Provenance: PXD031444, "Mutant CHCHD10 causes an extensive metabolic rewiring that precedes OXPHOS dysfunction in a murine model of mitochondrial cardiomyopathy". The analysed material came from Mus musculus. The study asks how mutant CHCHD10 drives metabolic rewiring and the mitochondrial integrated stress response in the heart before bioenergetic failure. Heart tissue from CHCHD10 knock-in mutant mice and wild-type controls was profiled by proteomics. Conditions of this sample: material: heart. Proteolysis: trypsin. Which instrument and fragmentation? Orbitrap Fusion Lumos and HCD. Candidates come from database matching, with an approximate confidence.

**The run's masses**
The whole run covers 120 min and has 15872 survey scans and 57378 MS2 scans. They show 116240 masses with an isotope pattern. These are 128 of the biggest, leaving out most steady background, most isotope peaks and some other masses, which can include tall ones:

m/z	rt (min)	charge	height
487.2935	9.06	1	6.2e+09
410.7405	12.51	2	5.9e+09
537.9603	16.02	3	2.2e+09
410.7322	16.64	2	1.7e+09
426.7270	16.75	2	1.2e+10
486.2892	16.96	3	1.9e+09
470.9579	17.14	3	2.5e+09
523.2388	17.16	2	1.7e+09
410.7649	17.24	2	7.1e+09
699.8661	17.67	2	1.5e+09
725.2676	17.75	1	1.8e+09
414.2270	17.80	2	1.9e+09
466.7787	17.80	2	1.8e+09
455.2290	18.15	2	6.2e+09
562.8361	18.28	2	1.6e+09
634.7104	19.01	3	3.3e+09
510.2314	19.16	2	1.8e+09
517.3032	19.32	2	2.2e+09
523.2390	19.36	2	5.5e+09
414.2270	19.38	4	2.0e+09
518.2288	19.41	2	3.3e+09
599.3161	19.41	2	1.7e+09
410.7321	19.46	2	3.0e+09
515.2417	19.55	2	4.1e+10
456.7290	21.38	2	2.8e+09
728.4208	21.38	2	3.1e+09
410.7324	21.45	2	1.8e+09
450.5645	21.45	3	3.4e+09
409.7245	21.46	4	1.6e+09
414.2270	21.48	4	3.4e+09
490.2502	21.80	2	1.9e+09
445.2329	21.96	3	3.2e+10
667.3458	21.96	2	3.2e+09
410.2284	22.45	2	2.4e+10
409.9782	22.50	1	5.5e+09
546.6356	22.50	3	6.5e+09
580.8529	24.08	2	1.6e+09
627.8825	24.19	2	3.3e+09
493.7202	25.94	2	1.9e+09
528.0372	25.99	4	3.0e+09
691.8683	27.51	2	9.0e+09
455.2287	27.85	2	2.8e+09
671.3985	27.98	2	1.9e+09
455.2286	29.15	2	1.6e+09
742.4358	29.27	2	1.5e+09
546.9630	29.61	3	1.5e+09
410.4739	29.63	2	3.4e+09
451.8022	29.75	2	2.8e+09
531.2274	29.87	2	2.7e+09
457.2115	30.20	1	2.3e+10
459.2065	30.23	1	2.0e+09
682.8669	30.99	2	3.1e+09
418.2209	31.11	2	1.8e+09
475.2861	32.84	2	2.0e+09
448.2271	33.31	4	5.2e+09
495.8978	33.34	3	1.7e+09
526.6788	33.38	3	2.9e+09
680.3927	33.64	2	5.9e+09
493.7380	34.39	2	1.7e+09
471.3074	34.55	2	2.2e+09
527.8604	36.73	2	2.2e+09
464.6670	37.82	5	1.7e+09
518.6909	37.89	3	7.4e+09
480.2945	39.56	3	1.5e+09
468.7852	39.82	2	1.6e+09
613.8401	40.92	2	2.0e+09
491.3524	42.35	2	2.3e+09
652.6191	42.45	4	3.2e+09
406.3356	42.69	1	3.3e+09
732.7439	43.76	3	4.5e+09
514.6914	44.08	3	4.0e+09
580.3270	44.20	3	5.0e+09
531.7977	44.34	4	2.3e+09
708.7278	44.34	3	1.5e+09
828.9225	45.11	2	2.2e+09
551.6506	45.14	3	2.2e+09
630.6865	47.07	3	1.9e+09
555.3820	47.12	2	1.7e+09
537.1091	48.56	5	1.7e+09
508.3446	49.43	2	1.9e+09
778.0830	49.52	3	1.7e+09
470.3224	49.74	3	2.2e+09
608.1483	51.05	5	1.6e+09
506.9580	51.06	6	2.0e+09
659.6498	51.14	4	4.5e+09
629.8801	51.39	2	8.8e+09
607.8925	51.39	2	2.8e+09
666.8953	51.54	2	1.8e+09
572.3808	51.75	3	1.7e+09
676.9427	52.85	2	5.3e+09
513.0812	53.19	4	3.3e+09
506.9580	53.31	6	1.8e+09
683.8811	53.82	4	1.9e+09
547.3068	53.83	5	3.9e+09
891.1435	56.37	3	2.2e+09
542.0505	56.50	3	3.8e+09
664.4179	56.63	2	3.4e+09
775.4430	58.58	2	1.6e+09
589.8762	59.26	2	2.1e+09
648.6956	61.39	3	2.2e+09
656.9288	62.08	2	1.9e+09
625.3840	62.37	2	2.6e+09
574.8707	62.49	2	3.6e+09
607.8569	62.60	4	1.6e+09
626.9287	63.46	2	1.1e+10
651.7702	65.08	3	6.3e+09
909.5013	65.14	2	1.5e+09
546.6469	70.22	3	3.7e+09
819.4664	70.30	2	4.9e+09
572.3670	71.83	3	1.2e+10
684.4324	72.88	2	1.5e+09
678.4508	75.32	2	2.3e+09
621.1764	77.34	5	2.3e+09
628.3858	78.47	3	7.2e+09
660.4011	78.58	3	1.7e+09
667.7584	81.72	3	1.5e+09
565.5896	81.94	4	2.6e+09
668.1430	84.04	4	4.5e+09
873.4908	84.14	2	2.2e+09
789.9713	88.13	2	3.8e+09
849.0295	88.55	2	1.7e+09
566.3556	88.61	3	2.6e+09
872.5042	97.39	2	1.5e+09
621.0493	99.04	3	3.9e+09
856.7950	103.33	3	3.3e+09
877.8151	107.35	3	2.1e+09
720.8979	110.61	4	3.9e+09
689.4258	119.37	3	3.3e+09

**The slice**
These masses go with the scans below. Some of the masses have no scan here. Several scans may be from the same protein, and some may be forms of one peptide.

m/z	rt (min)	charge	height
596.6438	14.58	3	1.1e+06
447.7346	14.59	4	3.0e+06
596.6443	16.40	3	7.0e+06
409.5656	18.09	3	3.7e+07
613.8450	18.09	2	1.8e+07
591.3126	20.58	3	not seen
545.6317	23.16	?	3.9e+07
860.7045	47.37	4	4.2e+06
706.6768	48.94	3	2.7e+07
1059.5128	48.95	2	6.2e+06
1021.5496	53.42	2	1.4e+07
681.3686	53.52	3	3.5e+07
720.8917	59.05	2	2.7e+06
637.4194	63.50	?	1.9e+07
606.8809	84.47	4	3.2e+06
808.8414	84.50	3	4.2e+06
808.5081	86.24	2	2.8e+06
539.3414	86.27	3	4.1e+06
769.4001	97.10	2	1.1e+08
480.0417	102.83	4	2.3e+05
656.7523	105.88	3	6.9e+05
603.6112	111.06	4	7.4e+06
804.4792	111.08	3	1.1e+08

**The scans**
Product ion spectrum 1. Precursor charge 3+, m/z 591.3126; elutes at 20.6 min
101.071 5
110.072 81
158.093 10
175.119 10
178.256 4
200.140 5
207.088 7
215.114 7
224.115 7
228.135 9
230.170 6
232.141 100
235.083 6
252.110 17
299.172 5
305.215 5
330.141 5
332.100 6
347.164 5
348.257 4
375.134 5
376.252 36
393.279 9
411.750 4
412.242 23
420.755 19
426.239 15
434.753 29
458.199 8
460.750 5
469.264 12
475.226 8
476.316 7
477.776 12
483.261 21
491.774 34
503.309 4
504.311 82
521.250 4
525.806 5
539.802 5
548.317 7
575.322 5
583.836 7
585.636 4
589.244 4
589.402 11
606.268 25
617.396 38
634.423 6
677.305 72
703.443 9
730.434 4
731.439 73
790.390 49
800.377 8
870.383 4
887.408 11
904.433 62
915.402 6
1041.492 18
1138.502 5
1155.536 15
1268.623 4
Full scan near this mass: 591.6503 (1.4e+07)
Annotated peaks:
232.141,y_2
504.311,b_2
110.072,imm(H)
731.439,b_4
677.305,y_6
904.433,y_8
790.390,y_7
617.396,b_3
376.252,b_1
491.774,b_6++
434.753,b_5++
606.268,y_5
483.261,b_6-NH3++
1041.492,y_9
252.110,NH internal
426.239,b_5-NH3++
1155.536,y_10
887.408,y_8-NH3
589.402,a_3
158.093,y_1-NH3
175.119,y_1
703.443,a_4
228.135,IN internal
475.226,y_4
458.199,y_4-NH3
583.836,b_8++
224.115,NH-CO internal
215.114,y_2-NH3
476.316,a_2
548.317,b_7++
200.140,IN-CO internal
299.172,NIA internal
101.071,imm(Q)
305.215,intact tag
1138.502,y_10-NH3
330.141,y_3-NH3
575.322,b_8-NH3++
375.134,MQN[Deamidated] internal
539.802,b_7-NH3++
347.164,y_3
521.250,y_9++
589.244,y_5-NH3
1268.623,y_11
585.636,prec-NH3+++
348.257,a_1
First choice: [TMTpro]-AQINHNIAMQN[Deamidated]GR (99%)

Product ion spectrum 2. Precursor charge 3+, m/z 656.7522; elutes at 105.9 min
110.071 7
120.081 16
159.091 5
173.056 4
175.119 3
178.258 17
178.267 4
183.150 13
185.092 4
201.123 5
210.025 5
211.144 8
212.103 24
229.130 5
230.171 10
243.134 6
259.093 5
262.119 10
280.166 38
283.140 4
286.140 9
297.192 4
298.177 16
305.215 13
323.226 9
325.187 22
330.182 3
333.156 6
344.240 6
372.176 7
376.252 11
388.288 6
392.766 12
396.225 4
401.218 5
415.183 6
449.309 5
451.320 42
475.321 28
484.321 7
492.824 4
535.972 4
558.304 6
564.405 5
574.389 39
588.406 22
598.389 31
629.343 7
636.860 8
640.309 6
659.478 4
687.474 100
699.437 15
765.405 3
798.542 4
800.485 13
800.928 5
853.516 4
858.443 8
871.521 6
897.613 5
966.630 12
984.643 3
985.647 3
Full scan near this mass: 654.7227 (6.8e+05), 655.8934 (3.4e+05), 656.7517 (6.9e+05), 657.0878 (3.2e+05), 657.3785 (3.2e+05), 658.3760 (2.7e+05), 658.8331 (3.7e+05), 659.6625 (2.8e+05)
Annotated peaks:
687.474,b_4
451.320,y_1
574.389,b_3
280.166,PIS-H2O internal
598.389,y_2
475.321,b_2
120.081,imm(F)
298.177,PIS internal
699.437,y_3
800.485,y_4
183.150,LP-CO internal
305.215,intact tag
966.630,b_7-H2O
376.252,b_1
211.144,LP internal
871.521,y_5
897.613,b_6
201.123,IS internal
853.516,y_5-H2O
659.478,a_4
985.647,b_7 iso1
984.643,b_7
First choice: [TMTpro]-AVVLPISLATTFK[TMTpro] (99%)

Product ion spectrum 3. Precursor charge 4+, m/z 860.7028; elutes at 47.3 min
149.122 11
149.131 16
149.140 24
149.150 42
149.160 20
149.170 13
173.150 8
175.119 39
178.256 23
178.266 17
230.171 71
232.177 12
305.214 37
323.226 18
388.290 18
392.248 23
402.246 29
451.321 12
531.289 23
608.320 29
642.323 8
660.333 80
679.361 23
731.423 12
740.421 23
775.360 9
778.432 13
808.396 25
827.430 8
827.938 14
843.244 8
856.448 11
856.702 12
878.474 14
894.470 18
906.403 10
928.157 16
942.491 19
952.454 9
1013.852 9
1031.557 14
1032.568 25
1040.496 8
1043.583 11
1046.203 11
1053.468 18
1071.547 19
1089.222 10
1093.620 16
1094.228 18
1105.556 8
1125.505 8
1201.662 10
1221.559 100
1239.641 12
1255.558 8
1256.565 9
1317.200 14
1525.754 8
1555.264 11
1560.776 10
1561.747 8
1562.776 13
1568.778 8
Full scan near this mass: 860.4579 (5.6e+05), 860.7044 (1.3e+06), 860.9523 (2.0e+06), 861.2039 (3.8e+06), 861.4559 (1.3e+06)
Annotated peaks:
1221.559,y_10
660.333,y_5
175.119,y_1
305.214,intact tag
402.246,y_3
608.320,b_3
808.396,b_5
531.289,y_4
679.361,b_4
392.248,b_1
740.421,b_13+++
1053.468,y_8
827.938,y_11++ iso1
856.702,prec-NH3++++ iso1
1043.583,y_12++
856.448,prec-NH3++++
1089.222,b_22+++
906.403,y_7
1256.565,b_10 iso1
775.360,y_6
952.454,b_7
642.323,y_5-H2O
827.430,y_11++
1255.558,b_10
First choice: [TMTpro]-SSEAESGSSEVK[TMTpro]K[TMTpro]PAFMDEEVQR (99%)

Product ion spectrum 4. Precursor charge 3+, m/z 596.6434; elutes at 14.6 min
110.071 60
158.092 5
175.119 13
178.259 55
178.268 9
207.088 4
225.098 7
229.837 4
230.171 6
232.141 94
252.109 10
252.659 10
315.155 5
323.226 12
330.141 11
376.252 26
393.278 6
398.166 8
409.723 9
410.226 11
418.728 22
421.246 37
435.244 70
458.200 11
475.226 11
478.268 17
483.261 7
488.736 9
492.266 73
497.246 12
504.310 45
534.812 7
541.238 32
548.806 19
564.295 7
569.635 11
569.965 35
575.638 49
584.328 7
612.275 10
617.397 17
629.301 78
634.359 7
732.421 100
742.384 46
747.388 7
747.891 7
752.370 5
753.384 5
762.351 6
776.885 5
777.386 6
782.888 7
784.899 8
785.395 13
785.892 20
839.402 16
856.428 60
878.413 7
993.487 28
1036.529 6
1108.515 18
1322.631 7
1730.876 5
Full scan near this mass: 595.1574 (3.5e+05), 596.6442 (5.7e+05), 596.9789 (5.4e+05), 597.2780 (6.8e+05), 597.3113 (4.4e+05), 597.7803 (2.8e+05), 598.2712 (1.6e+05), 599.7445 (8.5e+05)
Compared with scan 1, this peptide measures about 15.99 Da heavier. Recurring here: that scan's b_1, b_2, b_3, y_1 and y_2.
Annotated peaks:
732.421,b_4
232.141,y_2
492.266,b_6++
435.244,b_5++
110.071,imm(H)
504.310,b_2
376.252,b_1
548.806,b_7++
617.397,b_3
175.119,y_1
584.328,b_8++
483.261,b_6-H2O++
158.092,y_1-NH3
First choice: [TMTpro]-AQIN[Deamidated]HNIAM[Oxidation]QNGR (99%)

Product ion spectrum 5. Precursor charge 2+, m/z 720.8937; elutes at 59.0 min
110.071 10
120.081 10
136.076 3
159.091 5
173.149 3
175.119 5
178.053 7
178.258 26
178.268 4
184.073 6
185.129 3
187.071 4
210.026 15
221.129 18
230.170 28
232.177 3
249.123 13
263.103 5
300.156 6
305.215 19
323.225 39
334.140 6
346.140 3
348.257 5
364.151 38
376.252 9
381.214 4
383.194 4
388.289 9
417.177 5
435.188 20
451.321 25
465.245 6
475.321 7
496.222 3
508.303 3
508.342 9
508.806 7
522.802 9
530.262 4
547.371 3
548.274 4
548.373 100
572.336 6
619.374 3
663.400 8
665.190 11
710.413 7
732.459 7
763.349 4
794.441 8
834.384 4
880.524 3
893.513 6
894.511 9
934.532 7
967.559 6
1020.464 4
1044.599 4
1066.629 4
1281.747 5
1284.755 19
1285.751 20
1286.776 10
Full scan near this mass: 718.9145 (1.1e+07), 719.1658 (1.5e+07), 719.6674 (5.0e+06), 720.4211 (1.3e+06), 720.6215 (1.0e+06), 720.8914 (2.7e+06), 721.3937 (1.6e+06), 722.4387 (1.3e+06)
Annotated peaks:
548.373,y_2
364.151,b_3
451.321,y_1
435.188,b_4
305.215,intact tag
221.129,a_2
249.123,b_2
120.081,imm(F)
794.441,y_4
663.400,y_3
334.140,FDA internal
300.156,DAI internal
893.513,y_5
417.177,b_4-H2O
530.262,b_5-H2O
548.274,b_5
346.140,b_3-H2O
First choice: TFDAIVMDPK[TMTpro] (99%)

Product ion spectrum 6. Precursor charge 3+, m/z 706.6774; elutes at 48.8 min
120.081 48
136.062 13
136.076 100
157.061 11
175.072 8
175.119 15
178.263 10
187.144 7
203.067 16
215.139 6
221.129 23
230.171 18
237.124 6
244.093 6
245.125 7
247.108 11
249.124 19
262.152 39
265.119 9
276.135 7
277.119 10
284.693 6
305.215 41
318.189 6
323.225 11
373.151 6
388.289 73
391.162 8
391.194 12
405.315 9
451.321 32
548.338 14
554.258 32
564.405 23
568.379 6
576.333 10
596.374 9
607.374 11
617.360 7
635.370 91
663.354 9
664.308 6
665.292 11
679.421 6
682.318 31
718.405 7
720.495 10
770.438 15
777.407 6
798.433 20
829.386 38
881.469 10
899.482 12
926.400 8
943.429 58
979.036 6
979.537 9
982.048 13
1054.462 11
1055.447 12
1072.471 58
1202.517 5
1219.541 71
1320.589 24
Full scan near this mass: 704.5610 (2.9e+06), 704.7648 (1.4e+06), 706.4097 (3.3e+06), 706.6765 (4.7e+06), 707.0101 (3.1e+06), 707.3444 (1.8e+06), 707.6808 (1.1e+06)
Annotated peaks:
136.076,imm(Y)
635.370,b_3
1219.541,y_9
943.429,y_7
1072.471,y_8
120.081,imm(F)
305.215,intact tag
262.152,y_2
829.386,y_6
554.258,y_4
682.318,y_5
1320.589,y_10
221.129,TF-CO internal
798.433,b_4
249.124,TF internal
203.067,b_2
175.119,y_1
770.438,a_4
548.338,DK[TMTpro] internal
1055.447,y_8-NH3
899.482,b_5
391.194,y_3
665.292,y_5-NH3
607.374,a_3
247.108,YT-H2O internal
1054.462,y_8-H2O
277.119,FE internal
881.469,b_5-H2O
265.119,YT internal
596.374,K[TMTpro]Y internal
175.072,a_2
926.400,y_7-NH3
391.162,FEN internal
617.360,b_3-H2O
245.125,y_2-NH3
276.135,FQ internal
568.379,K[TMTpro]Y-CO internal
664.308,y_5-H2O
373.151,FEN-H2O internal
318.189,b_3++
244.093,EN internal
237.124,YT-CO internal
1202.517,y_9-NH3
First choice: SDK[TMTpro]YTFENFQYESR (99%)

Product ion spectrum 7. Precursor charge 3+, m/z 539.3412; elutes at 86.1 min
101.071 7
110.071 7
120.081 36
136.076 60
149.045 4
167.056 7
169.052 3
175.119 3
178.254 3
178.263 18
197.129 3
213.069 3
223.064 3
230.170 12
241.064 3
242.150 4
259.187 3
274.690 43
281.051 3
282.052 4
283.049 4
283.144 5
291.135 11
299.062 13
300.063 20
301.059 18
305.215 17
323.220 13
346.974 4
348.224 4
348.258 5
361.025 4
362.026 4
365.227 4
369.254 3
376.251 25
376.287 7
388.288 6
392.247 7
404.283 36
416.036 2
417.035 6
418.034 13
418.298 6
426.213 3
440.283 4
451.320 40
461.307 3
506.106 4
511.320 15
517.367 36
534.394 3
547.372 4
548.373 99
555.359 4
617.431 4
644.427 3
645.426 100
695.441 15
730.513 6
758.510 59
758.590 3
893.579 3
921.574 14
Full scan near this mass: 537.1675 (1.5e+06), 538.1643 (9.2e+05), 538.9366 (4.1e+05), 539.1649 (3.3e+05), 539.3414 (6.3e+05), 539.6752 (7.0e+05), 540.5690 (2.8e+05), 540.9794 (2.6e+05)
Annotated peaks:
645.426,b_3
548.373,y_2
136.076,imm(Y)
758.510,b_4
274.690,y_2++
451.320,y_1
517.367,b_2
404.283,b_1
120.081,imm(F)
305.215,intact tag
695.441,y_3
921.574,b_5
101.071,imm(Q)
376.287,a_1
730.513,a_4
617.431,a_3
242.150,IQ internal
348.224,y_3++
893.579,a_5
First choice: [TMTpro]-VIQIYFPK[TMTpro] (99%)

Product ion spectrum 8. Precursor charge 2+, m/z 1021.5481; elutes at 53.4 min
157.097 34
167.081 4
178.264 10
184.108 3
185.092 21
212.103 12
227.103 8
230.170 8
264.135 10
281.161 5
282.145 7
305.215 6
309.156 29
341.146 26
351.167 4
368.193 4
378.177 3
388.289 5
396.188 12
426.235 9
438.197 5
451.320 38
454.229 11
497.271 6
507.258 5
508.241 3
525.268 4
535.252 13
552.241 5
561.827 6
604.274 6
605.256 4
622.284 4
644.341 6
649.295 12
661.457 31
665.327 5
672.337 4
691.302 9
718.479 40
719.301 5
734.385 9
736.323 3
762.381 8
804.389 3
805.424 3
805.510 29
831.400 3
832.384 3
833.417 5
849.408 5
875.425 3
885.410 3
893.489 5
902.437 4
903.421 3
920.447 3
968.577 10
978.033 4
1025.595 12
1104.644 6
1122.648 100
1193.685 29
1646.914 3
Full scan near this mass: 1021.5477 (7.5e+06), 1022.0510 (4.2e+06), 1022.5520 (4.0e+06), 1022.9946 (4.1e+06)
Annotated peaks:
1122.648,y_8
718.479,y_4
451.320,y_1
157.097,a_2
661.457,y_3
309.156,PPN internal
1193.685,y_9
805.510,y_5
341.146,NPE internal
185.092,b_2
535.252,PPNPE internal
212.103,PN internal
1025.595,y_7
396.188,b_4
649.295,PPNPEN internal
454.229,PENI internal
264.135,b_3-H2O
968.577,y_6
227.103,PE internal
282.145,b_3
1104.644,y_8-H2O
305.215,intact tag
561.827,y_8++
604.274,b_6-H2O
552.241,PNPEN internal
665.327,PNPENI internal
849.408,b_8
438.197,PNPE internal
719.301,b_7-NH3
167.081,b_2-H2O
368.193,a_4
902.437,b_9-H2O
605.256,b_6-NH3
622.284,b_6
525.268,PENIA internal
978.033,y_16++
832.384,b_8-NH3
903.421,b_9-NH3
920.447,b_9
736.323,b_7
1646.914,y_13
831.400,b_8-H2O
378.177,b_4-H2O
184.108,PN-CO internal
First choice: SPPNPENIAPGYSGPLK[TMTpro] (99%)

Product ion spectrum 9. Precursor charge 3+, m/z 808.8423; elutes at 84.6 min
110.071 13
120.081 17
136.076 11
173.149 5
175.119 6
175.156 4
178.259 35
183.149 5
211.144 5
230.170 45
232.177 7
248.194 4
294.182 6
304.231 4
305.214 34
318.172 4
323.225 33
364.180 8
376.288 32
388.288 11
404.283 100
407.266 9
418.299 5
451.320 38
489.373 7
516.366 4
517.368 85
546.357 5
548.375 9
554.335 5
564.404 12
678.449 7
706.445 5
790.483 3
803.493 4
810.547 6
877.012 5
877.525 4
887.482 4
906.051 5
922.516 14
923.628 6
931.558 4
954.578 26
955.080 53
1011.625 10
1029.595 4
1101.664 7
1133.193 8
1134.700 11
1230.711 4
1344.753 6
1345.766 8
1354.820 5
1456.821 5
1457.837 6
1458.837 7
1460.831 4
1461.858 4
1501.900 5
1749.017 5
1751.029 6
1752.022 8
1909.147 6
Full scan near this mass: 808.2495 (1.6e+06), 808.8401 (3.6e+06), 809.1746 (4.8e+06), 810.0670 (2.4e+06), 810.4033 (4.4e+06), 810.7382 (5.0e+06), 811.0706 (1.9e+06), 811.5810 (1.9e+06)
Annotated peaks:
404.283,b_1
517.368,b_2
955.080,y_11++ iso1
451.320,y_1
305.214,intact tag
376.288,a_1
954.578,y_11++
120.081,imm(F)
922.516,y_5
564.404,y_2
407.266,LPPV internal
678.449,y_3
489.373,a_2
294.182,PPV internal
810.547,b_5
923.628,b_6
183.149,LP-CO internal
906.051,y_10++
1354.820,y_6
211.144,LP internal
1501.900,y_7
554.335,PPVIF internal
First choice: [TMTpro]-VLPPVIFK[TMTpro]DENLK[TMTpro] (99%)

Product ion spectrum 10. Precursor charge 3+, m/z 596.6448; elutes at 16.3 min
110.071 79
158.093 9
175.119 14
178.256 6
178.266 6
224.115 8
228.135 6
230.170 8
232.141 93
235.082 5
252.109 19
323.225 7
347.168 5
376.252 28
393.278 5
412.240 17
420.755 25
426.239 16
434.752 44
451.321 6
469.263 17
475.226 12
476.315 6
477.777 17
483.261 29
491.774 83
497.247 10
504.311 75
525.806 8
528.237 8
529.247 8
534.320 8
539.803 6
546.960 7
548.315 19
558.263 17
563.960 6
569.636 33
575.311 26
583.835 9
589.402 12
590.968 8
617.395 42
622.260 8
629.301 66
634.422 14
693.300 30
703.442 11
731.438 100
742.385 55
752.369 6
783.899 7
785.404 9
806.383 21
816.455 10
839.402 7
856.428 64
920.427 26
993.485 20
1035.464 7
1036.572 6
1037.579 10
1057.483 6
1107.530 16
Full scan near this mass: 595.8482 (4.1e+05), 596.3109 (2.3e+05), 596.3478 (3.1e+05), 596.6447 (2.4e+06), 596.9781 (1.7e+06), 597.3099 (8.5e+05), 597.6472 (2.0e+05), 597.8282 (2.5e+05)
The same precursor as scan 4, but 2 min later. A modification may sit on another residue here, which would move the fragments between the two sites. The peaks in common include that scan's b_1, b_2, b_3, y_1 and y_2.
Annotated peaks:
731.438,b_4
232.141,y_2
491.774,b_6++
110.071,imm(H)
504.311,b_2
629.301,y_6-CH4SO
856.428,y_8-CH4SO
742.385,y_7-CH4SO
434.752,b_5++
617.395,b_3
693.300,y_6
483.261,b_6-NH3++
376.252,b_1
920.427,y_8
575.311,prec-CH4SO+++
806.383,y_7
993.485,y_9-CH4SO
252.109,NH internal
548.315,b_7++
558.263,y_5-CH4SO
1107.530,y_10-CH4SO
426.239,b_5-NH3++
175.119,y_1
589.402,a_3
475.226,y_4
703.442,a_4
497.247,y_9-CH4SO++
583.835,b_8++
158.093,y_1-NH3
590.968,prec-NH3+++
622.260,y_5
529.247,y_9++
224.115,NH-CO internal
228.135,IN internal
476.315,a_2
539.803,b_7-NH3++
1057.483,y_9
347.168,y_3
First choice: [TMTpro]-AQINHNIAM[Oxidation]QN[Deamidated]GR (99%)

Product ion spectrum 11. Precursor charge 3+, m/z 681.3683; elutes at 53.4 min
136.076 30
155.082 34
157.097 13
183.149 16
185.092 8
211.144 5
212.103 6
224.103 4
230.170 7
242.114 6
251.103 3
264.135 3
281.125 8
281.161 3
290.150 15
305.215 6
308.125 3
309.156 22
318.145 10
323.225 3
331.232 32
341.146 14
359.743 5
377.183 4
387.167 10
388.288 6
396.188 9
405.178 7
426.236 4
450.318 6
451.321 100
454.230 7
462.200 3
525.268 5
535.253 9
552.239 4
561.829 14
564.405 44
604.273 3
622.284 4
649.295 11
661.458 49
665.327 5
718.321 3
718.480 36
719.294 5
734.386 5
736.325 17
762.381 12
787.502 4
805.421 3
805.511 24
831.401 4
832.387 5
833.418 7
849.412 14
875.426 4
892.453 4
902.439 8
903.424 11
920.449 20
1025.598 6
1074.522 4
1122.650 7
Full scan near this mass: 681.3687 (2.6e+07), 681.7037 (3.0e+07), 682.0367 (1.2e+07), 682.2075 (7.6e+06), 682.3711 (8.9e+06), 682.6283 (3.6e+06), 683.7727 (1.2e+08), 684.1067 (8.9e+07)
Same neutral mass as scan 8, at another charge and at about the same time. The peaks in common include scan 8's b_9, y_1, y_3, y_4, y_5, y_7, y_8 and y_8++.
Annotated peaks:
451.321,y_1
661.458,y_3
564.405,y_2
718.480,y_4
155.082,PG internal
331.232,y_3++
136.076,imm(Y)
805.511,y_5
309.156,PPN internal
920.449,b_9
736.325,b_7
183.149,PL-CO internal
849.412,b_8
561.829,y_8++
341.146,NPE internal
157.097,a_2
903.424,b_9-NH3
649.295,PPNPEN internal
318.145,PGY internal
396.188,b_4
535.253,PPNPE internal
902.439,b_9-H2O
185.092,b_2
454.230,PENI internal
405.178,PGYS internal
1122.650,y_8
305.215,intact tag
212.103,PN internal
242.114,SGP internal
1025.598,y_7
525.268,PENIA internal
832.387,b_8-NH3
665.327,PNPENI internal
211.144,PL internal
359.743,y_4++
719.294,b_7-NH3
1074.522,b_11
224.103,SGP-H2O internal
552.239,PNPEN internal
622.284,b_6
787.502,y_5-H2O
892.453,a_9
831.401,b_8-H2O
308.125,GYS internal
718.321,b_7-H2O
604.273,b_6-H2O
251.103,YS internal
264.135,b_3-H2O
462.200,PGYSG internal
First choice: SPPNPENIAPGYSGPLK[TMTpro] (99%)

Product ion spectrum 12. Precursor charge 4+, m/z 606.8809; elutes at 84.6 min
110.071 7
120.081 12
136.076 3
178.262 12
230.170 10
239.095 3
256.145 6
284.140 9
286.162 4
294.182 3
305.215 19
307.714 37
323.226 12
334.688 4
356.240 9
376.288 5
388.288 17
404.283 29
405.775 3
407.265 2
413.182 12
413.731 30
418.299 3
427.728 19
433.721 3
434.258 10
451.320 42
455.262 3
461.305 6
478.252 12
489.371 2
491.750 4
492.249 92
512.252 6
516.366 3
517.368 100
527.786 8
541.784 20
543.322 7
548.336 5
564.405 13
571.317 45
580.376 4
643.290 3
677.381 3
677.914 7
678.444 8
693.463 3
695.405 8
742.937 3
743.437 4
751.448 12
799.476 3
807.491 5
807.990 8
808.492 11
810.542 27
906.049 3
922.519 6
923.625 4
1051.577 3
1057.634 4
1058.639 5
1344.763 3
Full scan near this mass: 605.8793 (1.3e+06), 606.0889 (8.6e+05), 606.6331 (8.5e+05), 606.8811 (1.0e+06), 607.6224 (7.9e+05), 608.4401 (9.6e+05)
Same neutral mass as scan 9, at another charge and at about the same time. Shared peaks include scan 9's b_2, b_5, b_6, y_1, y_2, y_3, y_5 and y_10++.
Annotated peaks:
517.368,b_2
451.320,y_1
404.283,b_1
810.542,b_5
305.215,intact tag
564.405,y_2
751.448,y_7++
120.081,imm(F)
808.492,IFK[TMTpro]D internal
678.444,y_3
807.990,y_8++
695.405,FK[TMTpro]D internal
677.914,y_6++
922.519,y_5
376.288,a_1
807.491,y_4
923.625,b_6
743.437,y_7-NH3++ iso1
742.937,y_7-NH3++
294.182,PPV internal
906.049,y_10++
693.463,b_4-H2O
799.476,y_8-NH3++
677.381,K[TMTpro]DE internal
489.371,a_2
407.265,LPPV internal
First choice: [TMTpro]-VLPPVIFK[TMTpro]DENLK[TMTpro] (99%)

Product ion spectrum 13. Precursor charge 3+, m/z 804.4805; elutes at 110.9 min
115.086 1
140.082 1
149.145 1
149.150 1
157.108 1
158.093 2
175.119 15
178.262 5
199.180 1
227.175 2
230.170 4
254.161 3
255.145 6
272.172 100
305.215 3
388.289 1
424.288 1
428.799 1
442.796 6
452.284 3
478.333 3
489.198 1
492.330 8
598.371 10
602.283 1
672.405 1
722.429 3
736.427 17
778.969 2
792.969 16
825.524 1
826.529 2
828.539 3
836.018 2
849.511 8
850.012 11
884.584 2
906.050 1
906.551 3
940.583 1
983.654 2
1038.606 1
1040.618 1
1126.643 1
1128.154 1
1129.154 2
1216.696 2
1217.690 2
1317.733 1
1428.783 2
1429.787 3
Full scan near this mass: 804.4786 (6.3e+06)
Annotated peaks:
272.172,y_2
736.427,b_7++
792.969,b_8++
175.119,y_1
850.012,b_9++ iso1
598.371,b_5++
849.511,b_9++
492.330,b_3++
442.796,b_2++
255.145,y_2-NH3
1429.787,y_12 iso1
452.284,b_1
254.161,y_2-H2O
305.215,intact tag
1217.690,y_10 iso1
884.584,b_2
1428.783,y_12
983.654,b_3
227.175,LL internal
158.093,y_1-NH3
1216.696,y_10
424.288,a_1
489.198,PDFE internal
602.283,PDFEL internal
906.050,b_10++
199.180,LL-CO internal
940.583,y_8
157.108,y_1-H2O
First choice: [TMTpro]-FK[TMTpro]VPDFELLLLTDPR (99%)

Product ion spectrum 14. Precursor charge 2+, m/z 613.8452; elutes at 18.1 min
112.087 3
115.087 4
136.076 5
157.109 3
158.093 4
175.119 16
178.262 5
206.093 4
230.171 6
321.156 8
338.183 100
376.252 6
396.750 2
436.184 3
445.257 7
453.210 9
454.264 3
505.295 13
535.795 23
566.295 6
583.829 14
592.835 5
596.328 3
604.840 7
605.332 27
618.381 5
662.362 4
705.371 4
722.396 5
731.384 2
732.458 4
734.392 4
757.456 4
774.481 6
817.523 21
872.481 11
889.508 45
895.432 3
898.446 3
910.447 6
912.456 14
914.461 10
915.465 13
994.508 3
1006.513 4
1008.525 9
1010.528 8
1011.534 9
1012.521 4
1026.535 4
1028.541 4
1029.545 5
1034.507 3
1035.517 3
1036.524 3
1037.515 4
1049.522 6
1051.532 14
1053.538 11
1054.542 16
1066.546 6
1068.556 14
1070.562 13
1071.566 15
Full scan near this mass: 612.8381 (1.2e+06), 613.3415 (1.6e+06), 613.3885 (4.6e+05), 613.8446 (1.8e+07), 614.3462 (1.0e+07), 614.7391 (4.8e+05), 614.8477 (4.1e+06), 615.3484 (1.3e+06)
Annotated peaks:
338.183,y_2
889.508,b_5
605.332,prec-NH3++
175.119,y_1
505.295,b_2
872.481,b_5-NH3
453.210,y_3
321.156,y_2-NH3
445.257,b_5++
604.840,prec-H2O++
774.481,b_4
376.252,b_1
722.396,y_5
136.076,imm(Y)
618.381,b_3
158.093,y_1-NH3
705.371,y_5-NH3
757.456,b_4-NH3
436.184,y_3-NH3
157.109,y_1-H2O
112.087,imm(R-NH3)
First choice: [TMTpro]-AELRDYR (95%)

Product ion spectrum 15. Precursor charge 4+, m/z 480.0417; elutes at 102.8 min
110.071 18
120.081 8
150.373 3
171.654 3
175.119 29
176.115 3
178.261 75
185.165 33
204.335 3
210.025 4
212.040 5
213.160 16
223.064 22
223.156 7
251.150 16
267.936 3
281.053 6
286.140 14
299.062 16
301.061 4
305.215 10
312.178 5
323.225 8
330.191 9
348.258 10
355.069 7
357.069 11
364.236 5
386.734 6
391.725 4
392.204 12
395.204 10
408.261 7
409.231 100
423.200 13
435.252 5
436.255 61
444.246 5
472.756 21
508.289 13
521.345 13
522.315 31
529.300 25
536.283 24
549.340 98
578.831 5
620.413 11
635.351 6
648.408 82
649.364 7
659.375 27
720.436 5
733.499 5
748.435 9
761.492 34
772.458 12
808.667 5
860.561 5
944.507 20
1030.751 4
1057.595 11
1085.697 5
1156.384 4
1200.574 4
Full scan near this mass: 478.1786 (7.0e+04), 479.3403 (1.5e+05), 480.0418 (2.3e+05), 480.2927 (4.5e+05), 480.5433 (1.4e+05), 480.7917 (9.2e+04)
Annotated peaks:
409.231,y_3
549.340,b_2
648.408,b_3
436.255,b_1
761.492,b_4
185.165,LV-CO internal
522.315,y_4
175.119,y_1
659.375,y_5
529.300,y_9++
472.756,y_8++
944.507,y_8
110.071,imm(H)
251.150,LH internal
213.160,LV internal
286.140,LGD internal
423.200,GDLH internal
521.345,a_2
772.458,y_6
392.204,y_3-NH3
1057.595,y_9
620.413,a_3
305.215,intact tag
330.191,y_5++
408.261,a_1
223.156,LH-CO internal
386.734,y_6++
364.236,LHI internal
444.246,y_7++
312.178,y_2
860.561,b_5
578.831,y_10++
733.499,a_4
First choice: [TMTpro]-MLVLVLGDLHIPHR (99%)

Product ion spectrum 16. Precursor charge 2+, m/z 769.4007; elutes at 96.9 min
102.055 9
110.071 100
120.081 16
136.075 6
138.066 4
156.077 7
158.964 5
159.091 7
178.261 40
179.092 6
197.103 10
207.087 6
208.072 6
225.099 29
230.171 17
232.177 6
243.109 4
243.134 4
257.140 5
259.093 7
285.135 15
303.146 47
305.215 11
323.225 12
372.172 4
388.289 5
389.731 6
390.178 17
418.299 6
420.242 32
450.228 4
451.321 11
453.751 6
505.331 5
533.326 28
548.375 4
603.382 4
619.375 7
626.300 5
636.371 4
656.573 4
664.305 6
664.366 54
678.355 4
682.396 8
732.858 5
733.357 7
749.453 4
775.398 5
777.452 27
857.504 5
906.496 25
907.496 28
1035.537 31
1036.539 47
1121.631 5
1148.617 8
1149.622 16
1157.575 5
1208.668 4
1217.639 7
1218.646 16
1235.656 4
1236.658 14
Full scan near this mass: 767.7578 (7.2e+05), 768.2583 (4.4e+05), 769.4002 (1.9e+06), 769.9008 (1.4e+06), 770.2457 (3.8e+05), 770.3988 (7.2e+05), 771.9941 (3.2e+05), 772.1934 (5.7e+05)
Annotated peaks:
110.071,imm(H)
664.366,b_3
303.146,y_2
420.242,b_1
1035.537,b_6
225.099,SH internal
533.326,b_2
907.496,b_5 iso1
777.452,b_4
906.496,b_5
390.178,y_3
120.081,imm(F)
285.135,y_2-H2O
305.215,intact tag
197.103,SH-CO internal
102.055,imm(E)
1148.617,b_7
259.093,EE internal
1217.639,b_8-H2O
207.087,SH-H2O internal
505.331,a_2
1235.656,b_8
749.453,a_4
636.371,a_3
243.134,IE internal
First choice: [TMTpro]-DIMIEELSHF (99%)

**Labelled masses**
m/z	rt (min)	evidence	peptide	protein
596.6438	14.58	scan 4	[TMTpro]-AQIN[Deamidated]HNIAM[Oxidation]QNGR	Myoz2
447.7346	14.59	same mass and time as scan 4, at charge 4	[TMTpro]-AQIN[Deamidated]HNIAM[Oxidation]QNGR	Myoz2
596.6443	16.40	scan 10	[TMTpro]-AQINHNIAM[Oxidation]QN[Deamidated]GR	Myoz2
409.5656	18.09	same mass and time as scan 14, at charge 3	[TMTpro]-AELRDYR	Myoz2 (or a close relative)
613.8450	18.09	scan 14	[TMTpro]-AELRDYR	Myoz2 (or a close relative)
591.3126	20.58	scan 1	[TMTpro]-AQINHNIAMQN[Deamidated]GR	Myoz2
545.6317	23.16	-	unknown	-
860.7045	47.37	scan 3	[TMTpro]-SSEAESGSSEVK[TMTpro]K[TMTpro]PAFMDEEVQR	Mrps22
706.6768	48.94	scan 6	SDK[TMTpro]YTFENFQYESR	Myoz2
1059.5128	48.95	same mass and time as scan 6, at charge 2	SDK[TMTpro]YTFENFQYESR	Myoz2
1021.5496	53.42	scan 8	SPPNPENIAPGYSGPLK[TMTpro]	Myoz2
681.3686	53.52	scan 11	SPPNPENIAPGYSGPLK[TMTpro]	Myoz2
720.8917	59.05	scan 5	TFDAIVMDPK[TMTpro]	Pdia4
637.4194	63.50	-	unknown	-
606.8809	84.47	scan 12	[TMTpro]-VLPPVIFK[TMTpro]DENLK[TMTpro]	Mrps22
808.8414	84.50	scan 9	[TMTpro]-VLPPVIFK[TMTpro]DENLK[TMTpro]	Mrps22
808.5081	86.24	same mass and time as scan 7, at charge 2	[TMTpro]-VIQIYFPK[TMTpro]	Mrps22
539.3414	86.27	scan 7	[TMTpro]-VIQIYFPK[TMTpro]	Mrps22
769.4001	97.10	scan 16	[TMTpro]-DIMIEELSHF	Myoz2
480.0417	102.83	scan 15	[TMTpro]-MLVLVLGDLHIPHR	Vps29
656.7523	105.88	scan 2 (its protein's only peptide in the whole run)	[TMTpro]-AVVLPISLATTFK[TMTpro]	Cth (rests on one peptide)
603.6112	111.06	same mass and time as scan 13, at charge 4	[TMTpro]-FK[TMTpro]VPDFELLLLTDPR	Myoz2
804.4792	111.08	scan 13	[TMTpro]-FK[TMTpro]VPDFELLLLTDPR	Myoz2

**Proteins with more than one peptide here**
- Scans 1, 4, 6, 8, 10, 11, 13, 14 and 16: 6 peptides of Myozenin-2 (Myoz2, Q9JJW5). These scans cover residues 41-50, 65-91, 116-132, 177-183 and 204-218 of its 264 residues. 1 of the peptides could also come from a close relative.
- Scans 3, 7, 9 and 12: 3 peptides of Small ribosomal subunit protein mS22 (Mrps22, Q9CXW2). These scans cover residues 54-76, 191-198 and 203-215 of its 359 residues.